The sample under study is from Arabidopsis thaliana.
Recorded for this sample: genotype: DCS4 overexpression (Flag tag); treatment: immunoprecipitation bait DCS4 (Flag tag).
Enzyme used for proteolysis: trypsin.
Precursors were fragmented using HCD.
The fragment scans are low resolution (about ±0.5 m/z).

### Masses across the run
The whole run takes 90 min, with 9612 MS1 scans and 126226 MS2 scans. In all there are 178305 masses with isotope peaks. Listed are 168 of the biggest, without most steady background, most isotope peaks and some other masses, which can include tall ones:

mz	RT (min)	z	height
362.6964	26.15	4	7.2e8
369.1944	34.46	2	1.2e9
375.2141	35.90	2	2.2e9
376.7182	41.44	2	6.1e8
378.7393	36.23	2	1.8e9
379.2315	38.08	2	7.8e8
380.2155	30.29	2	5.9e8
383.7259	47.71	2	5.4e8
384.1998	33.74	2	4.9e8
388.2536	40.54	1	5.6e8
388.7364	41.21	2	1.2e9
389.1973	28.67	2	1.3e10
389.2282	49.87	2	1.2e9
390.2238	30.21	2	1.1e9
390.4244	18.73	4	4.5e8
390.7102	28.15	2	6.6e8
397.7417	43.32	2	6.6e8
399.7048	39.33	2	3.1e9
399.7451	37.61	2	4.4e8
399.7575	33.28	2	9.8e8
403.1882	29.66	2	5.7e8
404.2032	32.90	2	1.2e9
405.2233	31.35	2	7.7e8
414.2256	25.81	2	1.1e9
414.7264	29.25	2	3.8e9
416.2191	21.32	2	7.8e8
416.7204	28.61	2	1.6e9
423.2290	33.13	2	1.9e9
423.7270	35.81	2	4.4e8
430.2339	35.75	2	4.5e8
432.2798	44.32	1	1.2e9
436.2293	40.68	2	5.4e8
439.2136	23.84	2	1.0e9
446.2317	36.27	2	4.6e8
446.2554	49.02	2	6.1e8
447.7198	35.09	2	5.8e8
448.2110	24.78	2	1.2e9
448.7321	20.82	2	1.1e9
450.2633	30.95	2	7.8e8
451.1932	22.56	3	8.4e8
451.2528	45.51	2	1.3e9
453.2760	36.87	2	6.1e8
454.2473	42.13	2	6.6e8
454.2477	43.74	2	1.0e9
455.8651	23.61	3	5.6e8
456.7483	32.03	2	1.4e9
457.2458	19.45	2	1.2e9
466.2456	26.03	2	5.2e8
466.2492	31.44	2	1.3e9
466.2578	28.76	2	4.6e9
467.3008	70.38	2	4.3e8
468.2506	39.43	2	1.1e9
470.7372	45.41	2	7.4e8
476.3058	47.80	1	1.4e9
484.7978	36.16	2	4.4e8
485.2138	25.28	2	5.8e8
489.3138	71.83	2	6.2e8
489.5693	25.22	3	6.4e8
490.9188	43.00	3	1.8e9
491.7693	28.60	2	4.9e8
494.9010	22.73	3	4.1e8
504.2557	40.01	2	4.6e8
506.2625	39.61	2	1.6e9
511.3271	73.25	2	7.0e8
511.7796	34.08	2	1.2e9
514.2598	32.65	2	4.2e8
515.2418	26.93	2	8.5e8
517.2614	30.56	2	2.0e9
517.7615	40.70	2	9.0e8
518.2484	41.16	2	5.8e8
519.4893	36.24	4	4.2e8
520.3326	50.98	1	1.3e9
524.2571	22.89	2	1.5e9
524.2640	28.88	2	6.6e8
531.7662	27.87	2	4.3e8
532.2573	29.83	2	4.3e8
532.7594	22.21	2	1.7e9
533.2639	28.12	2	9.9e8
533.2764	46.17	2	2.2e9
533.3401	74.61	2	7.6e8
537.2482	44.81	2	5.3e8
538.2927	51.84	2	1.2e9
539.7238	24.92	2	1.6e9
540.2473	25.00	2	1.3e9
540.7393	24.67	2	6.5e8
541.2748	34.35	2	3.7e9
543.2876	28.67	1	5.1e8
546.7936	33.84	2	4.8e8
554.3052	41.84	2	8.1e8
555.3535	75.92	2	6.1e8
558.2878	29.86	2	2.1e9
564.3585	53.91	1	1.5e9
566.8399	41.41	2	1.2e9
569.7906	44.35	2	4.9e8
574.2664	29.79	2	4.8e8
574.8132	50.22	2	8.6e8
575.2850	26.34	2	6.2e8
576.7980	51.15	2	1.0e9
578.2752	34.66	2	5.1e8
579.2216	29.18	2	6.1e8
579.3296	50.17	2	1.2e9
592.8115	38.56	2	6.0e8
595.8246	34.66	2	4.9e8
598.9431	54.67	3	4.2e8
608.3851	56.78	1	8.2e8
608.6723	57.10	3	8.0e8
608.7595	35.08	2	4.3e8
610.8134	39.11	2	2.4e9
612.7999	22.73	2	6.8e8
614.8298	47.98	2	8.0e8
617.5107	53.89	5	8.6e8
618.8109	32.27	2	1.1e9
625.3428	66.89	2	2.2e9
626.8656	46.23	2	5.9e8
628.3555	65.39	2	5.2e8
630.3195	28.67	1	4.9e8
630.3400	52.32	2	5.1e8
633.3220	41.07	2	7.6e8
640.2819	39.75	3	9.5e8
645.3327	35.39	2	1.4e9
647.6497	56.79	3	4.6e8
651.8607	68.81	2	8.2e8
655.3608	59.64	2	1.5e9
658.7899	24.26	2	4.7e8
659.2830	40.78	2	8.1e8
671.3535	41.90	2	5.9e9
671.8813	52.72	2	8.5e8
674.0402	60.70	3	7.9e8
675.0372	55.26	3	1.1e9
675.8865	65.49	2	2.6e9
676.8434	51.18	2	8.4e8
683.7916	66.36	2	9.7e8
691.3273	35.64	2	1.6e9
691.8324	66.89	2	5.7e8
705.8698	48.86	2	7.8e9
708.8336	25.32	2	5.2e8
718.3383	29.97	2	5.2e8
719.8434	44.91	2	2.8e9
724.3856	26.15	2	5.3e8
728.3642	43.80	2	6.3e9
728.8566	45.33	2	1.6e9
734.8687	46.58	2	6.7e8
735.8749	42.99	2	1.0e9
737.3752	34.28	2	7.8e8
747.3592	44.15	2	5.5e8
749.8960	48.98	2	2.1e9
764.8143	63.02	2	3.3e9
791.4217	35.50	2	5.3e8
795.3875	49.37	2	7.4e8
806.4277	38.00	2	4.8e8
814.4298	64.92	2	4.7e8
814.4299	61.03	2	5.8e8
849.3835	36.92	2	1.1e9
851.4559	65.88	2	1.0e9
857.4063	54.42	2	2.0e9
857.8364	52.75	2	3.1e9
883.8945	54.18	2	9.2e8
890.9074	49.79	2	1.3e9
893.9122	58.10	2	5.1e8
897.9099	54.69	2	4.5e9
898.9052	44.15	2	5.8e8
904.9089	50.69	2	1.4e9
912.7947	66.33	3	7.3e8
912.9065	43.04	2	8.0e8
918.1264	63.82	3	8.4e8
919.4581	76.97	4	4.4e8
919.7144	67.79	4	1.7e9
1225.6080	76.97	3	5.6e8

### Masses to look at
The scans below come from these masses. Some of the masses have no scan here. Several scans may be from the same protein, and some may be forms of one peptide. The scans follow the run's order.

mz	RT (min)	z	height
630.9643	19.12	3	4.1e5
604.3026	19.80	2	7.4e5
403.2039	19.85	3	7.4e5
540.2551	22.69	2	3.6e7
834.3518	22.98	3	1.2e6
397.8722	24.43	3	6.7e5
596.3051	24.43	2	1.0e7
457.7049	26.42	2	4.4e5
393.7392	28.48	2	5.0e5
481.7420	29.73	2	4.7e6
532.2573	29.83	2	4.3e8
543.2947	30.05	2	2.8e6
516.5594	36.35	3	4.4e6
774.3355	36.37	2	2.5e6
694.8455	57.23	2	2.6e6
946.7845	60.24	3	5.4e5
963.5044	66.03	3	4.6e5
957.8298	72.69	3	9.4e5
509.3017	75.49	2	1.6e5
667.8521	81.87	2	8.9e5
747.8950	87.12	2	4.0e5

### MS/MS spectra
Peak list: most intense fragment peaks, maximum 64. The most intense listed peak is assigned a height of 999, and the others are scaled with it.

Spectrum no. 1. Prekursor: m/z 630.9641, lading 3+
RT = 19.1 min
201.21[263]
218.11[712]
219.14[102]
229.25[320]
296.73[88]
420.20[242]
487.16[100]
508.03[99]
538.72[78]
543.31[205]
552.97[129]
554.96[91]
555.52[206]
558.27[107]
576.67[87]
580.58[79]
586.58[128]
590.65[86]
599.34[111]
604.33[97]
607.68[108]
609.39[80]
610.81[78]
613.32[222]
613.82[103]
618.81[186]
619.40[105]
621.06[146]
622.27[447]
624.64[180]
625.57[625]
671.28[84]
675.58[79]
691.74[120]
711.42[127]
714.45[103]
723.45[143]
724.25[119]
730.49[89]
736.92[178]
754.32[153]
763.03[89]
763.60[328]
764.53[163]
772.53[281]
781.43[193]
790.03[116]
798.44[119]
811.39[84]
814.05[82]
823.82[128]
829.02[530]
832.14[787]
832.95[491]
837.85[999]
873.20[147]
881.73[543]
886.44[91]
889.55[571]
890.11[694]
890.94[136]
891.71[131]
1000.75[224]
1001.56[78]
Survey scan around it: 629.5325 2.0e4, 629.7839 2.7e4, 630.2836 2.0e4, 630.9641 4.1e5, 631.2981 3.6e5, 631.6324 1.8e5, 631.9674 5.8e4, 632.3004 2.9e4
ID: LDASRPASSDKNNDSDAK 0.99
From: Ubiquitin carboxyl-terminal hydrolase 24 (UBP24, Q9FPS3)
Fragment ions:
- 218.11: y2
- 420.20: y4
- 763.60: y7
- 832.14: y16 2+
- 889.55: y17 2+
- 229.25: b2
- 543.31: b5
- 711.42: b7
- 798.44: b8
- 622.27: b12 2+
- 837.85: b16 2+
- 873.20: b17 2+
- 781.43: b8-NH3
- 201.21: a2 or y2-NH3
- 764.53: y7 M+1

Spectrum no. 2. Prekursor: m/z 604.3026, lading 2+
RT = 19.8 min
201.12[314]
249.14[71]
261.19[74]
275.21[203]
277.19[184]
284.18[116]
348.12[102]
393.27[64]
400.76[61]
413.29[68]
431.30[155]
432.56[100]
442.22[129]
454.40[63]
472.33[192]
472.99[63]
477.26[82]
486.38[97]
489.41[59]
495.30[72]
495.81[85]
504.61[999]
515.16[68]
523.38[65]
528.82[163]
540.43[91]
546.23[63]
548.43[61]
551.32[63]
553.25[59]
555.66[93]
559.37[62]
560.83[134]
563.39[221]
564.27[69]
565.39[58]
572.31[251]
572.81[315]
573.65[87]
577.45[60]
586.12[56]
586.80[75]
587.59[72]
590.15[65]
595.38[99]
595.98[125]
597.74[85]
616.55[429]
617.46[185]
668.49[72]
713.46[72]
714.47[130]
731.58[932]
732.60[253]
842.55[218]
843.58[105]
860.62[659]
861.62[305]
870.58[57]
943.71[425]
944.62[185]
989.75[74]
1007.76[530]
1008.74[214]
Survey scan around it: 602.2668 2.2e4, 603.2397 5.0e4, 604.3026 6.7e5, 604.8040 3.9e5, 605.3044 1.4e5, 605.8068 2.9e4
ID: SLM[Oxidation]ENGEGVKK 0.99
From: ATP-dependent RNA helicase DEAH12, chloroplastic (At5g10370, F4KGU4)
Fragment ions:
- 275.21: y2
- 431.30: y4
- 731.58: y7
- 860.62: y8
- 1007.76: y9
- 504.61: y9 2+
- 201.12: b2
- 348.12: b3
- 477.26: b4
- 713.46: y7-H2O
- 714.47: y7-NH3
- 842.55: y8-H2O
- 563.39: a5
- 595.38: precursor-H2O 2+
- 732.60: y7 M+1
- 843.58: y8-H2O M+1
- 861.62: y8 M+1
- 1008.74: y9 M+1

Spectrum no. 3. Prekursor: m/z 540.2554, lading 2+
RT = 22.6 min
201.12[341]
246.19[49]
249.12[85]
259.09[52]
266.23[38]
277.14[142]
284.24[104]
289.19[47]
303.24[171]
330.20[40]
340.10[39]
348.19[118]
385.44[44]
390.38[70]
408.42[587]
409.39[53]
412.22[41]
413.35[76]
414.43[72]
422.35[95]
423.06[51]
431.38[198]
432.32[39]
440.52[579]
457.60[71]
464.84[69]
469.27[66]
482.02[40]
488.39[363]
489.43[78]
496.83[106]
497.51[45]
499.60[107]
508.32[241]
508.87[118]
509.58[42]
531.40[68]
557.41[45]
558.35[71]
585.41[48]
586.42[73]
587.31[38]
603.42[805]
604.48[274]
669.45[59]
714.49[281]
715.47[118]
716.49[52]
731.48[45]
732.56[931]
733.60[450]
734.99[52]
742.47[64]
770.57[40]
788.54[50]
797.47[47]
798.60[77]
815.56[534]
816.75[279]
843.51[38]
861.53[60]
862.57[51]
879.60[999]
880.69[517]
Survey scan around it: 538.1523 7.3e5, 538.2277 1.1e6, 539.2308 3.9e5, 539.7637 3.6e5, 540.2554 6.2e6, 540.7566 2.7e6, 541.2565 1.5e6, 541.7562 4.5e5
Compared with scan 2, the neutral mass is about 128.09 Da lighter. Shared peaks include that scan's b2 and b3. Shifted by that mass, divided by the ion's charge: scan 2's y4 to 303.24 (y3 here), y7 to 603.42 (y6 here), y8 to 732.56 (y7 here), y9 to 879.60 (y8 here), y9 2+ to 440.52 (y8 2+ here).
ID: SLM[Oxidation]ENGEGVK 0.99
From: ATP-dependent RNA helicase DEAH12, chloroplastic (At5g10370, F4KGU4)
Fragment ions:
- 246.19: y2
- 303.24: y3
- 603.42: y6
- 732.56: y7
- 879.60: y8
- 440.52: y8 2+
- 496.83: y9 2+
- 201.12: b2
- 348.19: b3
- 585.41: y6-H2O
- 586.42: y6-NH3
- 714.49: y7-H2O
- 861.53: y8-H2O
- 431.38: y8-H2O 2+
- 330.20: b3-H2O
- 604.48: y6 M+1
- 715.47: y7-H2O M+1
- 733.60: y7 M+1
- 880.69: y8 M+1

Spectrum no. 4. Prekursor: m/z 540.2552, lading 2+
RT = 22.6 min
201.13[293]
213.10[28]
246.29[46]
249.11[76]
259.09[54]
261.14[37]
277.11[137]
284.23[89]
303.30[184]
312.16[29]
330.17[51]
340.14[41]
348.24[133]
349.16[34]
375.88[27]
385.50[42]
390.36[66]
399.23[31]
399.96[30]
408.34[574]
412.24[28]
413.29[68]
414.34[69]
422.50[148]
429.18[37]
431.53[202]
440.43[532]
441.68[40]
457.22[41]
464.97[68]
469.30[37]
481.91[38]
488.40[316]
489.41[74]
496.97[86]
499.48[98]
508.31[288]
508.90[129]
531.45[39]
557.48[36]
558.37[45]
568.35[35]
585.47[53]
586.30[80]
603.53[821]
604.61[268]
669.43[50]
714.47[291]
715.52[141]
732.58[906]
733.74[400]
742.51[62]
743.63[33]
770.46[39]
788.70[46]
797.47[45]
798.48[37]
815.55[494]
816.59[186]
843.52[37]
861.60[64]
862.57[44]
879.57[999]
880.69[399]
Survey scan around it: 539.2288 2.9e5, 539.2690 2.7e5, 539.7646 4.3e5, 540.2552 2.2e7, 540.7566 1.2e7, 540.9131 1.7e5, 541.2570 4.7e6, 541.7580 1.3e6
Same precursor as scan 3 and at about the same time. The peaks in common include that scan's b3, y2, y3, y6, y7, y8, y8 2+ and y9 2+.
ID: SLM[Oxidation]ENGEGVK 0.99
From: ATP-dependent RNA helicase DEAH12, chloroplastic (At5g10370, F4KGU4)
Fragment ions:
- 246.29: y2
- 303.30: y3
- 603.53: y6
- 732.58: y7
- 879.57: y8
- 440.43: y8 2+
- 496.97: y9 2+
- 201.13: b2
- 348.24: b3
- 414.34: y4-H2O
- 585.47: y6-H2O
- 714.47: y7-H2O
- 431.53: y8-H2O 2+
- 330.17: b3-H2O
- 604.61: y6 M+1
- 715.52: y7-H2O M+1
- 733.74: y7 M+1
- 880.69: y8 M+1

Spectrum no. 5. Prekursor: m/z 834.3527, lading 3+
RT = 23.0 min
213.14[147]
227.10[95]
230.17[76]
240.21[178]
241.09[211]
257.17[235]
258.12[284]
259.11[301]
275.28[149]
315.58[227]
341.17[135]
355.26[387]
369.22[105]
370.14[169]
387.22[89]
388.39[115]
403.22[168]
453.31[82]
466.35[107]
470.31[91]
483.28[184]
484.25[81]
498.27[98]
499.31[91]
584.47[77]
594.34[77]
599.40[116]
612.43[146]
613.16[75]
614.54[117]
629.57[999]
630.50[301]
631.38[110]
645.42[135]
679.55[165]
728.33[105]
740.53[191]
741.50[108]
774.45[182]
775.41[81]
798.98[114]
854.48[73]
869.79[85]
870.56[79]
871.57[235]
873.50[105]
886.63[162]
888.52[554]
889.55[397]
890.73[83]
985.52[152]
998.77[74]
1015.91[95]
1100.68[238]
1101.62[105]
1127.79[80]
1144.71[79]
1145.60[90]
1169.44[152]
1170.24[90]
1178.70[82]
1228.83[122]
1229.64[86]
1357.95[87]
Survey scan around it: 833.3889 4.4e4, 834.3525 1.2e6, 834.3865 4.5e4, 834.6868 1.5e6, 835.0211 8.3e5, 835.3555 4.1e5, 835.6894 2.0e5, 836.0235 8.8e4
ID: KEEEEENPDQEEEEQPEKQQ 0.99
From: Arginine/serine-rich-like splicing factor (CGL20A, Q9SII4)
Fragment ions:
- 275.28: y2
- 403.22: y3
- 629.57: y5
- 315.58: y5 2+
- 886.63: y7
- 1144.71: y9
- 387.22: b3
- 259.11: b4 2+
- 645.42: b5
- 774.45: b6
- 888.52: b7
- 1100.68: b9
- 679.55: b11 2+
- 257.17: y2-H2O
- 612.43: y5-NH3
- 740.53: y6-NH3
- 998.77: y8-NH3
- 240.21: b2-H2O
- 369.22: b3-H2O
- 498.27: b4-H2O
- 230.17: a2
- 985.52: b8 or b16 2+
- 630.50: y5 M+1
- 741.50: y6-NH3 M+1
- 775.41: b6 M+1
- 889.55: b7 M+1
- 1101.62: b9 M+1

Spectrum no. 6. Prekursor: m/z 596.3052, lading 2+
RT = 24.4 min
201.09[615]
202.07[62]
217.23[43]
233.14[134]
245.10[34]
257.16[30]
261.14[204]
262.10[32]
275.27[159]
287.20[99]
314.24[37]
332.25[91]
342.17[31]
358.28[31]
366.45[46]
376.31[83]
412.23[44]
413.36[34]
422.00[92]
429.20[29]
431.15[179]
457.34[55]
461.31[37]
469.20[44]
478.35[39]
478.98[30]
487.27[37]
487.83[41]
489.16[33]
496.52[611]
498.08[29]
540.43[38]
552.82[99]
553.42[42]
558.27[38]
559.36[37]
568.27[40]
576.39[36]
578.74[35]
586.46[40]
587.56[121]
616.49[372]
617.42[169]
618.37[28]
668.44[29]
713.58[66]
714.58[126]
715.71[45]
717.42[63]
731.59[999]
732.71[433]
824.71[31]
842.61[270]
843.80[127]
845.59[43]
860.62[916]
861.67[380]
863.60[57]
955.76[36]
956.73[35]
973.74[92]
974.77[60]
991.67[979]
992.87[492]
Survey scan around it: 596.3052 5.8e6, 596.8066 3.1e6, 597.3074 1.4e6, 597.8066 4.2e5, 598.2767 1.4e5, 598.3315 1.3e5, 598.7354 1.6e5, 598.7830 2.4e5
Compared with scan 2, this peptide measures about 15.99 Da lighter. The peaks in common include that scan's b2, y2, y7 and y8. Shifted by that mass, divided by the ion's charge: that scan's b3 to 332.25, b4 to 461.31, y9 to 991.67, y9 2+ to 496.52.
ID: SLMENGEGVKK 0.99
From: ATP-dependent RNA helicase DEAH12, chloroplastic (At5g10370, F4KGU4)
Fragment ions:
- 275.27: y2
- 731.59: y7
- 860.62: y8
- 991.67: y9
- 496.52: y9 2+
- 552.82: y10 2+
- 201.09: b2
- 332.25: b3
- 461.31: b4
- 713.58: y7-H2O
- 714.58: y7-NH3
- 842.61: y8-H2O
- 422.00: y8-H2O 2+
- 314.24: b3-H2O
- 558.27: b5-NH3
- 431.15: y4 or y8 2+
- 587.56: precursor-H2O 2+
- 715.71: y7-NH3 M+1
- 732.71: y7 M+1
- 843.80: y8-H2O M+1
- 861.67: y8 M+1
- 992.87: y9 M+1

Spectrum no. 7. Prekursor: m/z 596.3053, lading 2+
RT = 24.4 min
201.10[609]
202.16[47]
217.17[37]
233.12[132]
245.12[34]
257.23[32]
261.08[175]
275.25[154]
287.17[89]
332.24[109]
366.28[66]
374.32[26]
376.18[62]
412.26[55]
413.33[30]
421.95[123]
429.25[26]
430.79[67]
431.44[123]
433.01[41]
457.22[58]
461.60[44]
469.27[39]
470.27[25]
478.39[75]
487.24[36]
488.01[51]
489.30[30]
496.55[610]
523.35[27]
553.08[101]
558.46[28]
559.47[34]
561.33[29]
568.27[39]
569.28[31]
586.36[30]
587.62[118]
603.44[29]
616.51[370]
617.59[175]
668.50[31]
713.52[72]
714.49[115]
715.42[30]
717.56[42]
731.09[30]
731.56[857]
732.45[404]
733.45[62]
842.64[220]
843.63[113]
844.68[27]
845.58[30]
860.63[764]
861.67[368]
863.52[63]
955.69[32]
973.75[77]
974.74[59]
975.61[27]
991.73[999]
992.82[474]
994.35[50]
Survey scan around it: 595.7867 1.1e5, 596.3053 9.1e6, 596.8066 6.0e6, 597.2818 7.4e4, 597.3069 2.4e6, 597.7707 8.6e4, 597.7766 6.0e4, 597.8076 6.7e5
Same precursor as scan 6 and at about the same time. The peaks in common include that scan's b2, b3, y2, y7, y8, y9, y9 2+ and y10 2+.
ID: SLMENGEGVKK 0.99
From: ATP-dependent RNA helicase DEAH12, chloroplastic (At5g10370, F4KGU4)
Fragment ions:
- 275.25: y2
- 374.32: y3
- 431.44: y4
- 731.56: y7
- 860.63: y8
- 991.73: y9
- 496.55: y9 2+
- 553.08: y10 2+
- 201.10: b2
- 332.24: b3
- 257.23: y2-H2O
- 713.52: y7-H2O
- 714.49: y7-NH3
- 842.64: y8-H2O
- 421.95: y8-H2O 2+
- 973.75: y9-H2O
- 558.46: b5-NH3
- 587.62: precursor-H2O 2+
- 715.42: y7-NH3 M+1
- 732.45: y7 M+1
- 843.63: y8-H2O M+1
- 861.67: y8 M+1
- 974.74: y9-H2O M+1
- 992.82: y9 M+1

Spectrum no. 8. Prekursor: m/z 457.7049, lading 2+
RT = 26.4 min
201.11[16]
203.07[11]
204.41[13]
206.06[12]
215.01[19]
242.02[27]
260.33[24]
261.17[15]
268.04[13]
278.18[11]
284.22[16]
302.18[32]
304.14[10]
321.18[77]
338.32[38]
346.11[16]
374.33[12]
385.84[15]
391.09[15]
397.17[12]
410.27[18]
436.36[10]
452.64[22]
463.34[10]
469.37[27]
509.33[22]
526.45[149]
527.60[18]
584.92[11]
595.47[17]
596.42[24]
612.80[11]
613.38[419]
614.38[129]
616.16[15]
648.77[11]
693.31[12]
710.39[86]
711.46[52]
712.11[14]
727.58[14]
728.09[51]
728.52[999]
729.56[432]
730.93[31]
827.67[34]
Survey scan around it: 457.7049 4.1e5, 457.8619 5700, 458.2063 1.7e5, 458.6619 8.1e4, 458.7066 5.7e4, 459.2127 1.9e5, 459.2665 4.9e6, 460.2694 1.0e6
ID: SVDSGMYR 0.99
From: Indole-3-acetaldehyde oxidase (AAO2, Q7G192)
Fragment ions:
- 338.32: y2
- 469.37: y3
- 526.45: y4
- 613.38: y5
- 728.52: y6
- 827.67: y7
- 302.18: b3
- 321.18: y2-NH3
- 509.33: y4-NH3
- 596.42: y5-NH3
- 710.39: y6-H2O
- 527.60: y4 M+1
- 614.38: y5 M+1
- 729.56: y6 M+1

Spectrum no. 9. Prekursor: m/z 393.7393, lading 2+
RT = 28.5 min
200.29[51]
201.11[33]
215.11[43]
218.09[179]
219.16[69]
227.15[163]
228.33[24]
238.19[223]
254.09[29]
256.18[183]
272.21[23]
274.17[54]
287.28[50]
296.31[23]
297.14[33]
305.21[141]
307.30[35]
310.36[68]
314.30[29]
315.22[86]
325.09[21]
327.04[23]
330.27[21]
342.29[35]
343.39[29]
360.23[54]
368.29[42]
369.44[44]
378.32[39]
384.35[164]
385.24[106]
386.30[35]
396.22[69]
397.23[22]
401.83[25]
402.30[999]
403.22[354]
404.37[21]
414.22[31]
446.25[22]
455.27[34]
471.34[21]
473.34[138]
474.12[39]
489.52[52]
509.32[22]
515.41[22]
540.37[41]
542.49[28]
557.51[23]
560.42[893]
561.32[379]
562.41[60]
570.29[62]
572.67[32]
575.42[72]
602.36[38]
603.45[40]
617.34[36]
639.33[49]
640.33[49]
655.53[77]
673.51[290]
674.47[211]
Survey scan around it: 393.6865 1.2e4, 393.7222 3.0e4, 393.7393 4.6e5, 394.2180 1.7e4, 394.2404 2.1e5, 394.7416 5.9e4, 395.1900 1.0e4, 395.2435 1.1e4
ID: LLSAPSAK 0.99
From: Ubiquitin carboxyl-terminal hydrolase 23 (UBP23, Q9FPS4)
Fragment ions:
- 218.09: y2
- 305.21: y3
- 402.30: y4
- 473.34: y5
- 560.42: y6
- 673.51: y7
- 227.15: b2
- 314.30: b3
- 455.27: y5-H2O
- 296.31: b3-H2O
- 403.22: y4 M+1
- 561.32: y6 M+1

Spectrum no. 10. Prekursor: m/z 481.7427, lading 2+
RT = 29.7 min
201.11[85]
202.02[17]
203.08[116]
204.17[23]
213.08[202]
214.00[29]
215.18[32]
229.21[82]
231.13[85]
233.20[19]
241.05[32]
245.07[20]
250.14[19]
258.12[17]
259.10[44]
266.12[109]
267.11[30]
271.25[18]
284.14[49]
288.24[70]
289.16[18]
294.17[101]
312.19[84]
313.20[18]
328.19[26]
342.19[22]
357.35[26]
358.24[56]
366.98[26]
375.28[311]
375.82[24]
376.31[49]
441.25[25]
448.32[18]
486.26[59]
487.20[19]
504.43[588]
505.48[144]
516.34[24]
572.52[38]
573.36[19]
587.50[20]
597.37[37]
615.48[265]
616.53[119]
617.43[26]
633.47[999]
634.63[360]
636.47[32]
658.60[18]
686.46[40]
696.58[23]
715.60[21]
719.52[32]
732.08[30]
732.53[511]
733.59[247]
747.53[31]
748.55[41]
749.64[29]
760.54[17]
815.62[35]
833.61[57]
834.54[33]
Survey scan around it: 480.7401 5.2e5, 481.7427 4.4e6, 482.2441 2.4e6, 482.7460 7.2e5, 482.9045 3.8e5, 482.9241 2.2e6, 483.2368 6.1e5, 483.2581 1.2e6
ID: ETVEESLR 0.98
From: Aldehyde dehydrogenase family 3 member F1 (ALDH3F1, Q70E96)
Fragment ions:
- 288.24: y2
- 375.28: y3
- 504.43: y4
- 633.47: y5
- 732.53: y6
- 833.61: y7
- 231.13: b2
- 357.35: y3-H2O
- 615.48: y5-H2O
- 815.62: y7-H2O
- 213.08: b2-H2O
- 312.19: b3-H2O
- 441.25: b4-H2O
- 203.08: a2
- 505.48: y4 M+1
- 616.53: y5-H2O M+1
- 634.63: y5 M+1
- 733.59: y6 M+1
- 834.54: y7 M+1

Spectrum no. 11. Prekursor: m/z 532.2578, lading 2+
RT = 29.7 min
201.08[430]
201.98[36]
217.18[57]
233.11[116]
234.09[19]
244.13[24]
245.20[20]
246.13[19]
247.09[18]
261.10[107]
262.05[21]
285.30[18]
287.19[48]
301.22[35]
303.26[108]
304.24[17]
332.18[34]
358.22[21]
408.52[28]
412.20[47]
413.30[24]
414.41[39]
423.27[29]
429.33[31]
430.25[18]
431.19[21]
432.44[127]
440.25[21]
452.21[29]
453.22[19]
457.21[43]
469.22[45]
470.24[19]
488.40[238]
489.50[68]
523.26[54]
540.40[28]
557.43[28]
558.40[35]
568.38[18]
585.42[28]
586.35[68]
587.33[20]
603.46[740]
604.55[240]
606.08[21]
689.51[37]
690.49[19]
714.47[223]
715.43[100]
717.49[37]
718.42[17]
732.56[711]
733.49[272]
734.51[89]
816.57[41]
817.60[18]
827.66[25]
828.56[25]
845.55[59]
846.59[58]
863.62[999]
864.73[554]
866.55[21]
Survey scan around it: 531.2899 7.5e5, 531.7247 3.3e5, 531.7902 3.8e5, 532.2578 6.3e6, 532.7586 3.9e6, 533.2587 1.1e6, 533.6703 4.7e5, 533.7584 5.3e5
Against scan 4, this peptide measures about 15.99 Da lighter. The peaks in common include that scan's b2, y3, y6 and y7. Shifted by that mass: scan 4's y8 to 863.62.
ID: SLMENGEGVK 0.99
From: ATP-dependent RNA helicase DEAH12, chloroplastic (At5g10370, F4KGU4)
Fragment ions:
- 303.26: y3
- 432.44: y4
- 603.46: y6
- 732.56: y7
- 863.62: y8
- 201.08: b2
- 414.41: y4-H2O
- 585.42: y6-H2O
- 586.35: y6-NH3
- 714.47: y7-H2O
- 845.55: y8-H2O
- 557.43: b5-H2O
- 558.40: b5-NH3
- 587.33: y6-NH3 M+1
- 604.55: y6 M+1
- 715.43: y7-H2O M+1
- 733.49: y7 M+1
- 864.73: y8 M+1

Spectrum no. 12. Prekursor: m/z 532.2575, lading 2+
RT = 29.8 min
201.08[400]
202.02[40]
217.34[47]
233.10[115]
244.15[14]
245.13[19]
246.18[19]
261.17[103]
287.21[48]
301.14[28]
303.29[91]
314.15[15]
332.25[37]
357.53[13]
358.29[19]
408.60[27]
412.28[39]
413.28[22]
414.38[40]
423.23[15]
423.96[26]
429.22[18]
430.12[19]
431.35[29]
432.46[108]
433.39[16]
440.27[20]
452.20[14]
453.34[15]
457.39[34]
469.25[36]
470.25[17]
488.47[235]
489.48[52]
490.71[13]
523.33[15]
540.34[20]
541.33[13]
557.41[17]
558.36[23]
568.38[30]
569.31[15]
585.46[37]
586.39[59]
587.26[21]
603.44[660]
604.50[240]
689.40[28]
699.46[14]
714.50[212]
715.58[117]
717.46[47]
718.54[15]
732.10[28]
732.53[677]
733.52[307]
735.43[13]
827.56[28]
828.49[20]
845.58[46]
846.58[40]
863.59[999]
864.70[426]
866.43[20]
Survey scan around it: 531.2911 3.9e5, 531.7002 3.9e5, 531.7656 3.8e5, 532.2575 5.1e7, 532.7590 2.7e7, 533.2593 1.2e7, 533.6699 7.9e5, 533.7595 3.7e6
Same precursor as scan 11 and at about the same time. Recurring here: scan 11's b2, y3, y4, y6, y7 and y8.
ID: SLMENGEGVK 0.99
From: ATP-dependent RNA helicase DEAH12, chloroplastic (At5g10370, F4KGU4)
Fragment ions:
- 303.29: y3
- 432.46: y4
- 603.44: y6
- 732.53: y7
- 863.59: y8
- 201.08: b2
- 332.25: b3
- 414.38: y4-H2O
- 585.46: y6-H2O
- 586.39: y6-NH3
- 714.50: y7-H2O
- 845.58: y8-H2O
- 558.36: b5-NH3
- 587.26: y6-NH3 M+1
- 604.50: y6 M+1
- 715.58: y7-H2O M+1
- 733.52: y7 M+1
- 864.70: y8 M+1

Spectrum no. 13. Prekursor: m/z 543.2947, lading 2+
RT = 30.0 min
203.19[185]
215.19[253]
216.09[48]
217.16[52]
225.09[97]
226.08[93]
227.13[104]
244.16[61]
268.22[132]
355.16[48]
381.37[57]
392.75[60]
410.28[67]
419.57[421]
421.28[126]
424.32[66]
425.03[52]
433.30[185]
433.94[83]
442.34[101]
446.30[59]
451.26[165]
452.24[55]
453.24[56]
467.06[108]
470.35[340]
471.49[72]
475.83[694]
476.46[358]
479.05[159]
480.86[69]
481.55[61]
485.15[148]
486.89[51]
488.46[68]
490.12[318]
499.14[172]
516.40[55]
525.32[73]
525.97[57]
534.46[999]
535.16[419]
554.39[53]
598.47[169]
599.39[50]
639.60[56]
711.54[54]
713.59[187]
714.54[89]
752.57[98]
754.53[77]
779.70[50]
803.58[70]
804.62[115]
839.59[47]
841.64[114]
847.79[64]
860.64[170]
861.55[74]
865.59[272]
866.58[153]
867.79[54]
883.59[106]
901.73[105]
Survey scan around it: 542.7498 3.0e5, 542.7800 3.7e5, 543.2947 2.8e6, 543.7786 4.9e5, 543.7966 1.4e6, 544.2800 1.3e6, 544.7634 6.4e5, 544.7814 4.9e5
ID: EDKDKPGLLA 0.99
From: Uncharacterized protein (At2g21385, A0A654EUS8)
Fragment ions:
- 203.19: y2
- 470.35: y5
- 598.47: y6
- 841.64: y8
- 421.28: y8 2+
- 479.05: y9 2+
- 488.46: b4
- 883.59: b8
- 442.34: b8 2+
- 227.13: b2-H2O
- 752.57: b7-H2O
- 865.59: b8-H2O
- 217.16: a2
- 713.59: y7 or b6
- 534.46: precursor-H2O 2+
- 471.49: y5 M+1
- 866.58: b8-H2O M+1

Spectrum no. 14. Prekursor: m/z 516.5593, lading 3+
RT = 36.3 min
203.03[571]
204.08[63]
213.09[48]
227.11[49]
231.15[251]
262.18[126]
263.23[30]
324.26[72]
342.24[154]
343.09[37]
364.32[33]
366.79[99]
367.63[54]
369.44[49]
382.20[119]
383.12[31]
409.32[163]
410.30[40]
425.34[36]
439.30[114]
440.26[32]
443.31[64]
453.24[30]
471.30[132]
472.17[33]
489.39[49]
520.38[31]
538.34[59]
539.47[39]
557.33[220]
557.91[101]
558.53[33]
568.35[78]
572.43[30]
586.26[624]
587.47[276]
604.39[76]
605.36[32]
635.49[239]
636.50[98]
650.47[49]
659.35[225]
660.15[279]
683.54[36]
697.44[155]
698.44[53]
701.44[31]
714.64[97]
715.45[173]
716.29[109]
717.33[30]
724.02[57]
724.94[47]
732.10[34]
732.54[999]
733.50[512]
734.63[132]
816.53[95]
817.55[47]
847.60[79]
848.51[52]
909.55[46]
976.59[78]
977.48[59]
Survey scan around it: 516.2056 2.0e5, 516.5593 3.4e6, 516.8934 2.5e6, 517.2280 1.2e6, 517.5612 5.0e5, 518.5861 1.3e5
ID: TEFGHEDPPEFDK 0.99
From: AT4g38690/F20M13_250 (F20M13.250, Q9SZP6)
Fragment ions:
- 262.18: y2
- 409.32: y3
- 538.34: y4
- 635.49: y5
- 732.54: y6
- 366.79: y6 2+
- 847.60: y7
- 976.59: y8
- 557.33: y9 2+
- 586.26: y10 2+
- 659.35: y11 2+
- 724.02: y12 2+
- 231.15: b2
- 572.43: b5
- 816.53: b7
- 520.38: y4-H2O
- 342.24: b6-H2O 2+
- 203.03: a2
- 410.30: y3 M+1
- 636.50: y5 M+1
- 733.50: y6 M+1
- 817.55: b7 M+1
- 848.51: y7 M+1
- 977.48: y8 M+1

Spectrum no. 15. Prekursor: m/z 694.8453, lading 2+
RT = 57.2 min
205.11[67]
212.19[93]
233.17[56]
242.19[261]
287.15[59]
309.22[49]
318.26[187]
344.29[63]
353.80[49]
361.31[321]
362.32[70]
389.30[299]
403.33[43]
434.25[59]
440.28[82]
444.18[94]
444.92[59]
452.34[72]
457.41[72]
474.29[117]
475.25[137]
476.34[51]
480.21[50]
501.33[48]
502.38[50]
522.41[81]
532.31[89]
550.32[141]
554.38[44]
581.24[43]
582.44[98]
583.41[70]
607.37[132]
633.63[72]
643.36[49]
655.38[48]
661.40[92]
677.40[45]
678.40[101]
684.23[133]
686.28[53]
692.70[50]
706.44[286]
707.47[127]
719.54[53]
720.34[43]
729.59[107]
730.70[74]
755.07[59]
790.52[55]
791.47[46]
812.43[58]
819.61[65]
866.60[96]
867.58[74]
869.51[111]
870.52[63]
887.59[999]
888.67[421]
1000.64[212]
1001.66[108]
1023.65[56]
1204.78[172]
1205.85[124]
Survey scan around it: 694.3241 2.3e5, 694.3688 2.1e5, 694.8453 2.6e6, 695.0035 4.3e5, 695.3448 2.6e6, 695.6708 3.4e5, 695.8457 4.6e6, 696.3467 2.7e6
ID: ALGFLPEEGHGVY 0.99
From: Protease Do-like 7 (DEGP7, Q8RY22)
Fragment ions:
- 475.25: y4
- 532.31: y5
- 661.40: y6
- 790.52: y7
- 887.59: y8
- 444.18: y8 2+
- 1000.64: y9
- 1204.78: y11
- 242.19: b3
- 389.30: b4
- 502.38: b5
- 457.41: y4-H2O
- 643.36: y6-H2O
- 869.51: y8-H2O
- 361.31: a4
- 474.29: a5
- 1023.65: a10
- 476.34: y4 M+1
- 870.52: y8-H2O M+1
- 888.67: y8 M+1
- 1001.66: y9 M+1
- 1205.85: y11 M+1

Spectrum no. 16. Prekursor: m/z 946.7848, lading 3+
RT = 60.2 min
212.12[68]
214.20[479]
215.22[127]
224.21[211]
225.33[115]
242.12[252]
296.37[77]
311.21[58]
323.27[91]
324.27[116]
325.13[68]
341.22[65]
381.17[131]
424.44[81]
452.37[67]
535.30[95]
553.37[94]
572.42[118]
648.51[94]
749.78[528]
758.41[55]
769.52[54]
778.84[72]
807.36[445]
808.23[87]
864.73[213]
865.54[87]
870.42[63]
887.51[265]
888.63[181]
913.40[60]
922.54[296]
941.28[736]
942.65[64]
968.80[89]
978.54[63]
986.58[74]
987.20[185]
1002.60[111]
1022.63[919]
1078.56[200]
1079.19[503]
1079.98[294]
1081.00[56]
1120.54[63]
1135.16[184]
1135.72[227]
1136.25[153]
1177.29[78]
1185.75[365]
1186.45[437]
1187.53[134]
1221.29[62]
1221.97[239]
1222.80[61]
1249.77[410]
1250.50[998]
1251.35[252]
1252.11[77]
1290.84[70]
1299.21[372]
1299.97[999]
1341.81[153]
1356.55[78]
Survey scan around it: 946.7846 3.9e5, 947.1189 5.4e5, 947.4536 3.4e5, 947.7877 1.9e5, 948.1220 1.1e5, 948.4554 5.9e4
ID: QLVGATLLAEDDDRPELDEGEFYSR 0.99
From: 16S rRNA processing protein RimM family (C24_LOCUS24707, A0A5S9YCN4)
Fragment ions:
- 572.42: y4
- 758.41: y6
- 887.51: y7
- 1002.60: y8
- 807.36: y13 2+
- 864.73: y14 2+
- 986.58: y16 2+
- 1078.56: y18 2+
- 1135.16: y19 2+
- 1185.75: y20 2+
- 1221.29: y21 2+
- 1249.77: y22 2+
- 1299.21: y23 2+
- 242.12: b2
- 341.22: b3
- 870.42: y7-NH3
- 224.21: b2-H2O
- 323.27: b3-H2O
- 324.27: b3-NH3
- 381.17: b4-NH3
- 452.37: b5-NH3
- 553.37: b6-NH3
- 978.54: b10-H2O
- 214.20: a2
- 749.78: y12 2+ or b14 2+
- 1341.81: b13 or y11
- 888.63: y7 M+1

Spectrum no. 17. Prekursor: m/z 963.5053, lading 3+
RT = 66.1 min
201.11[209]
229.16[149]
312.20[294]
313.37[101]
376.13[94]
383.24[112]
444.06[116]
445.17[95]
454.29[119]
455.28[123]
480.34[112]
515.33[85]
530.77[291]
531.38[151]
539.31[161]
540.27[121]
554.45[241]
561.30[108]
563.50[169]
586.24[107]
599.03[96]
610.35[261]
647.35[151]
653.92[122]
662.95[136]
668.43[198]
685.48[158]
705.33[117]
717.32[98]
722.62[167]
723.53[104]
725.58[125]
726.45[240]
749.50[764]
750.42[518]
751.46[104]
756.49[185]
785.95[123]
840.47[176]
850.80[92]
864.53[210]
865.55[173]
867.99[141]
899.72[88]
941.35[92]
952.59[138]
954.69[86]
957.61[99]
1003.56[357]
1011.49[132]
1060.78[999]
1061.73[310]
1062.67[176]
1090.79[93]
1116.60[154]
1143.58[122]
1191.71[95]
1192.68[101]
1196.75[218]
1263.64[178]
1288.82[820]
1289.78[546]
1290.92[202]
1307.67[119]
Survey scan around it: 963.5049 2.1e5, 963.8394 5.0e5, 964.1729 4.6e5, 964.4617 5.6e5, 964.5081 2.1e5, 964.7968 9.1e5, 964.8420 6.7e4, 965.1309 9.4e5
ID: QKPGVIINMGSAAGLYPMPVDPIYAASK 0.99
From: ARP protein (REF) (NQR, F4I3C3)
Fragment ions:
- 539.31: y5
- 749.50: y7
- 864.53: y8
- 1060.78: y10
- 1191.71: y11
- 1288.82: y12
- 726.45: y13 2+
- 312.20: b6 2+
- 563.50: b11 2+
- 1196.75: b12
- 599.03: b12 2+
- 662.95: b14 2+
- 653.92: b14-H2O 2+
- 229.16: a2
- 954.69: y19 2+ or b19-H2O 2+
- 957.61: precursor-H2O 3+
- 1061.73: y10 M+1
- 1289.78: y12 M+1

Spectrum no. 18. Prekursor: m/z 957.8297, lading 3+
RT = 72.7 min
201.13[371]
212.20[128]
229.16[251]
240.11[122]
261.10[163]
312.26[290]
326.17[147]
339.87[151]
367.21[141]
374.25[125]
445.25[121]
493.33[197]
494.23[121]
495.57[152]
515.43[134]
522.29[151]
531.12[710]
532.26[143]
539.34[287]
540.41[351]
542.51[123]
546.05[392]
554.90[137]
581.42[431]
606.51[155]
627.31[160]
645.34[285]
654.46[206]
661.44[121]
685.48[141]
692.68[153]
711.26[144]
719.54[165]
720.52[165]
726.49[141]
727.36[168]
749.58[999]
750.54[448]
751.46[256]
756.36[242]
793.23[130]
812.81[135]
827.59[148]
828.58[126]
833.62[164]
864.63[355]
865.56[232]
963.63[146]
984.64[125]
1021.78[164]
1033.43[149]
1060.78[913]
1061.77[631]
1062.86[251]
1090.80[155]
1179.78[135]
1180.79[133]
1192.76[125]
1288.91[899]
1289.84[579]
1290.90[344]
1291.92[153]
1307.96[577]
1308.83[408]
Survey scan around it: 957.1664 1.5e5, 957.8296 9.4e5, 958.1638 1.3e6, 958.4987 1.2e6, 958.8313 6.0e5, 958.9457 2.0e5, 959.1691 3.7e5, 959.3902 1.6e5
Against scan 17, this peptide measures about 17.03 Da lighter. Recurring here: that scan's y5, y7, y8, y10, y12 and y13 2+. Shifted by that mass, divided by the ion's charge: scan 17's b11 2+ to 554.90, b12 to 1179.78, b14 2+ to 654.46.
ID: [Gln->pyro-Glu]-QKPGVIINMGSAAGLYPMPVDPIYAASK 0.99
From: ARP protein (REF) (NQR, F4I3C3)
Fragment ions:
- 539.34: y5
- 749.58: y7
- 864.63: y8
- 963.63: y9
- 1060.78: y10
- 531.12: y10 2+
- 1288.91: y12
- 726.49: y13 2+
- 240.11: b2
- 493.33: b5
- 606.51: b6
- 719.54: b7
- 833.62: b8
- 1021.78: b10
- 554.90: b11 2+
- 1179.78: b12
- 1307.96: b14
- 654.46: b14 2+
- 711.26: b15 2+
- 1090.80: b11-H2O
- 212.20: a2
- 750.54: y7 M+1
- 865.56: y8 M+1
- 1061.77: y10 M+1
- 1289.84: y12 M+1
- 1308.83: b14 M+1

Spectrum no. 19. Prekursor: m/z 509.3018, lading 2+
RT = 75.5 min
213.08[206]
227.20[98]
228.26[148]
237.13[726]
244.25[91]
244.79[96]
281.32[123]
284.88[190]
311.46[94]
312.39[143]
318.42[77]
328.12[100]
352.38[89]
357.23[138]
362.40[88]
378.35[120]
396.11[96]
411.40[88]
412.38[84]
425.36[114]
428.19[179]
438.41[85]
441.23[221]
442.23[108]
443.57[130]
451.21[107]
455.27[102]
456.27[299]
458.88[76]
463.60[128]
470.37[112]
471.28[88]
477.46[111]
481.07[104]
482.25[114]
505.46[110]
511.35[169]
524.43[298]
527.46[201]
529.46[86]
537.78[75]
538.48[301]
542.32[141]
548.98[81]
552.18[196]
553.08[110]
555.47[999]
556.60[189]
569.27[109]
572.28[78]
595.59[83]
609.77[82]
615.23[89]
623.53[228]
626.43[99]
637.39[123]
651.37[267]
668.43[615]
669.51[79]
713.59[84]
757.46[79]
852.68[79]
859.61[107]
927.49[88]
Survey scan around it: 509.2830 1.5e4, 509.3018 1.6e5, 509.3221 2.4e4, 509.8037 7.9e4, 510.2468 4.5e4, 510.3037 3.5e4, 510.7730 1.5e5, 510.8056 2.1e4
ID: IVVENILAF 0.99
From: Uncharacterized protein (At2g21385, A0A654EUS8)
Fragment ions:
- 237.13: y2
- 213.08: b2
- 312.39: b3
- 441.23: b4
- 555.47: b5
- 668.43: b6
- 852.68: b8
- 651.37: b6-NH3
- 556.60: b5 M+1
- 669.51: b6 M+1

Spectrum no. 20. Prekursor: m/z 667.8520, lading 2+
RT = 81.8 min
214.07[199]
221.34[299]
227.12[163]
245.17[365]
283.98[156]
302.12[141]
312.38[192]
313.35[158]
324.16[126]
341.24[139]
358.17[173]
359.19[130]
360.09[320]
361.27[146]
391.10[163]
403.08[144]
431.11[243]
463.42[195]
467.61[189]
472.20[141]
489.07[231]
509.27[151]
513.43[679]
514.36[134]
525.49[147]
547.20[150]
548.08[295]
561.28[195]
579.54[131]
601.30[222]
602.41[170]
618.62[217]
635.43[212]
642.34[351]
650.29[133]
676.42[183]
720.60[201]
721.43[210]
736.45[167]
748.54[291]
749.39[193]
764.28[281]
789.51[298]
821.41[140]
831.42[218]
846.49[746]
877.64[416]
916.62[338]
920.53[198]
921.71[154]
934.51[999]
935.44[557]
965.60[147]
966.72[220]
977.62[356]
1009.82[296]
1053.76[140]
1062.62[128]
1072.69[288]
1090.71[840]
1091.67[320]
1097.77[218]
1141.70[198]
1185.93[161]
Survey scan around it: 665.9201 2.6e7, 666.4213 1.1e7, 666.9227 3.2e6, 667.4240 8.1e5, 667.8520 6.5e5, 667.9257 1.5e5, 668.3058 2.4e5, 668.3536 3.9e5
ID: LPFDAGFEGVGLI 0.98
From: ARP protein (REF) (NQR, F4I3C3)
Fragment ions:
- 245.17: y2
- 302.12: y3
- 977.62: y10
- 358.17: b3
- 601.30: b6
- 748.54: b7
- 877.64: b8
- 934.51: b9
- 1090.71: b11
- 916.62: b9-H2O
- 1072.69: b11-H2O
- 935.44: b9 M+1
- 1091.67: b11 M+1

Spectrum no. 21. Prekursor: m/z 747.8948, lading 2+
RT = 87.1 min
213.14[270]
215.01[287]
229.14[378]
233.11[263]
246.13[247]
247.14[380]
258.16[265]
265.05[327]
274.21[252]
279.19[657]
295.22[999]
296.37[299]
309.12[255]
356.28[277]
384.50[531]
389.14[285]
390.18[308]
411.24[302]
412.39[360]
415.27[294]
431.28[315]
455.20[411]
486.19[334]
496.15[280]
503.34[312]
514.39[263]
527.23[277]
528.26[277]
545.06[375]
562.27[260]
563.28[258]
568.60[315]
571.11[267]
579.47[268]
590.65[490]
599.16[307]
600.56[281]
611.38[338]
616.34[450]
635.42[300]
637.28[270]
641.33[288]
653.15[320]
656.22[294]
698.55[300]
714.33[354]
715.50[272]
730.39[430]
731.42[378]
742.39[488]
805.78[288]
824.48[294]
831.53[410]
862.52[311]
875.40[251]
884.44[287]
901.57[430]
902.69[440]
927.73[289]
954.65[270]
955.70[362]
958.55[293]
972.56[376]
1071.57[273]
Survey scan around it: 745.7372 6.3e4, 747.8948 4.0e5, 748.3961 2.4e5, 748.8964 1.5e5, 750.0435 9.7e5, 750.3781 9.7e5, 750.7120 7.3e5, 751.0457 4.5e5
ID: FIGLNAVADAVEYL 0.99
From: ARP protein (REF) (NQR, F4I3C3)
Fragment ions:
- 295.22: y2
- 431.28: b4
- 616.34: b6
- 901.57: b9
- 972.56: b10
- 1071.57: b11
- 527.23: b5-H2O
- 528.26: b5-NH3
- 884.44: b9-NH3
- 233.11: a2

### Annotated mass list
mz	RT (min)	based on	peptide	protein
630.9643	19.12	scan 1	LDASRPASSDKNNDSDAK	UBP24
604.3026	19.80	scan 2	SLM[Oxidation]ENGEGVKK	At5g10370
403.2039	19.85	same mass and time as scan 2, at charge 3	SLM[Oxidation]ENGEGVKK	At5g10370
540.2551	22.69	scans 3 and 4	SLM[Oxidation]ENGEGVK	At5g10370
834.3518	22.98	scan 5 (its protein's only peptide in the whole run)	KEEEEENPDQEEEEQPEKQQ	CGL20A (rests on one peptide)
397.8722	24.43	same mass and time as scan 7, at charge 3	SLMENGEGVKK	At5g10370
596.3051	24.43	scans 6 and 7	SLMENGEGVKK	At5g10370
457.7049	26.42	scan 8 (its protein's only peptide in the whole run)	SVDSGMYR	AAO2 (rests on one peptide)
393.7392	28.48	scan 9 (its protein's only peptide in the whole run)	LLSAPSAK	UBP23 (rests on one peptide)
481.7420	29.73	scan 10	ETVEESLR	ALDH3F1
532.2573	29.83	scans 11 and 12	SLMENGEGVK	At5g10370
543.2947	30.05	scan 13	EDKDKPGLLA	Uncharacterized protein (A0A654EUS8)
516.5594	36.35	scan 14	TEFGHEDPPEFDK	F20M13.250
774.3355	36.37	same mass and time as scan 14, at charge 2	TEFGHEDPPEFDK	F20M13.250
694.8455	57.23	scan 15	ALGFLPEEGHGVY	DEGP7
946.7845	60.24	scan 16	QLVGATLLAEDDDRPELDEGEFYSR	16S rRNA processing protein RimM family (A0A5S9YCN4)
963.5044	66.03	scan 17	QKPGVIINMGSAAGLYPMPVDPIYAASK	NQR
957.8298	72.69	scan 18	[Gln->pyro-Glu]-QKPGVIINMGSAAGLYPMPVDPIYAASK	NQR
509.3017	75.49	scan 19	IVVENILAF	Uncharacterized protein (A0A654EUS8)
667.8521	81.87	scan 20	LPFDAGFEGVGLI	NQR
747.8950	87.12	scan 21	FIGLNAVADAVEYL	NQR

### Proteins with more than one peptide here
- Scans 2, 3, 4, 6, 7, 11 and 12: 2 peptides of ATP-dependent RNA helicase DEAH12, chloroplastic (At5g10370, F4KGU4). These scans cover residues 192-202 of its 1775 residues.
- Scans 13 and 19: 2 peptides of Uncharacterized protein (At2g21385, A0A654EUS8). These scans cover residues 94-102 and 212-221 of its 330 residues.
- Scans 17, 18, 20 and 21: 3 peptides of ARP protein (REF) (NQR, F4I3C3). These scans cover residues 145-172, 348-360 and 615-628 of its 652 residues.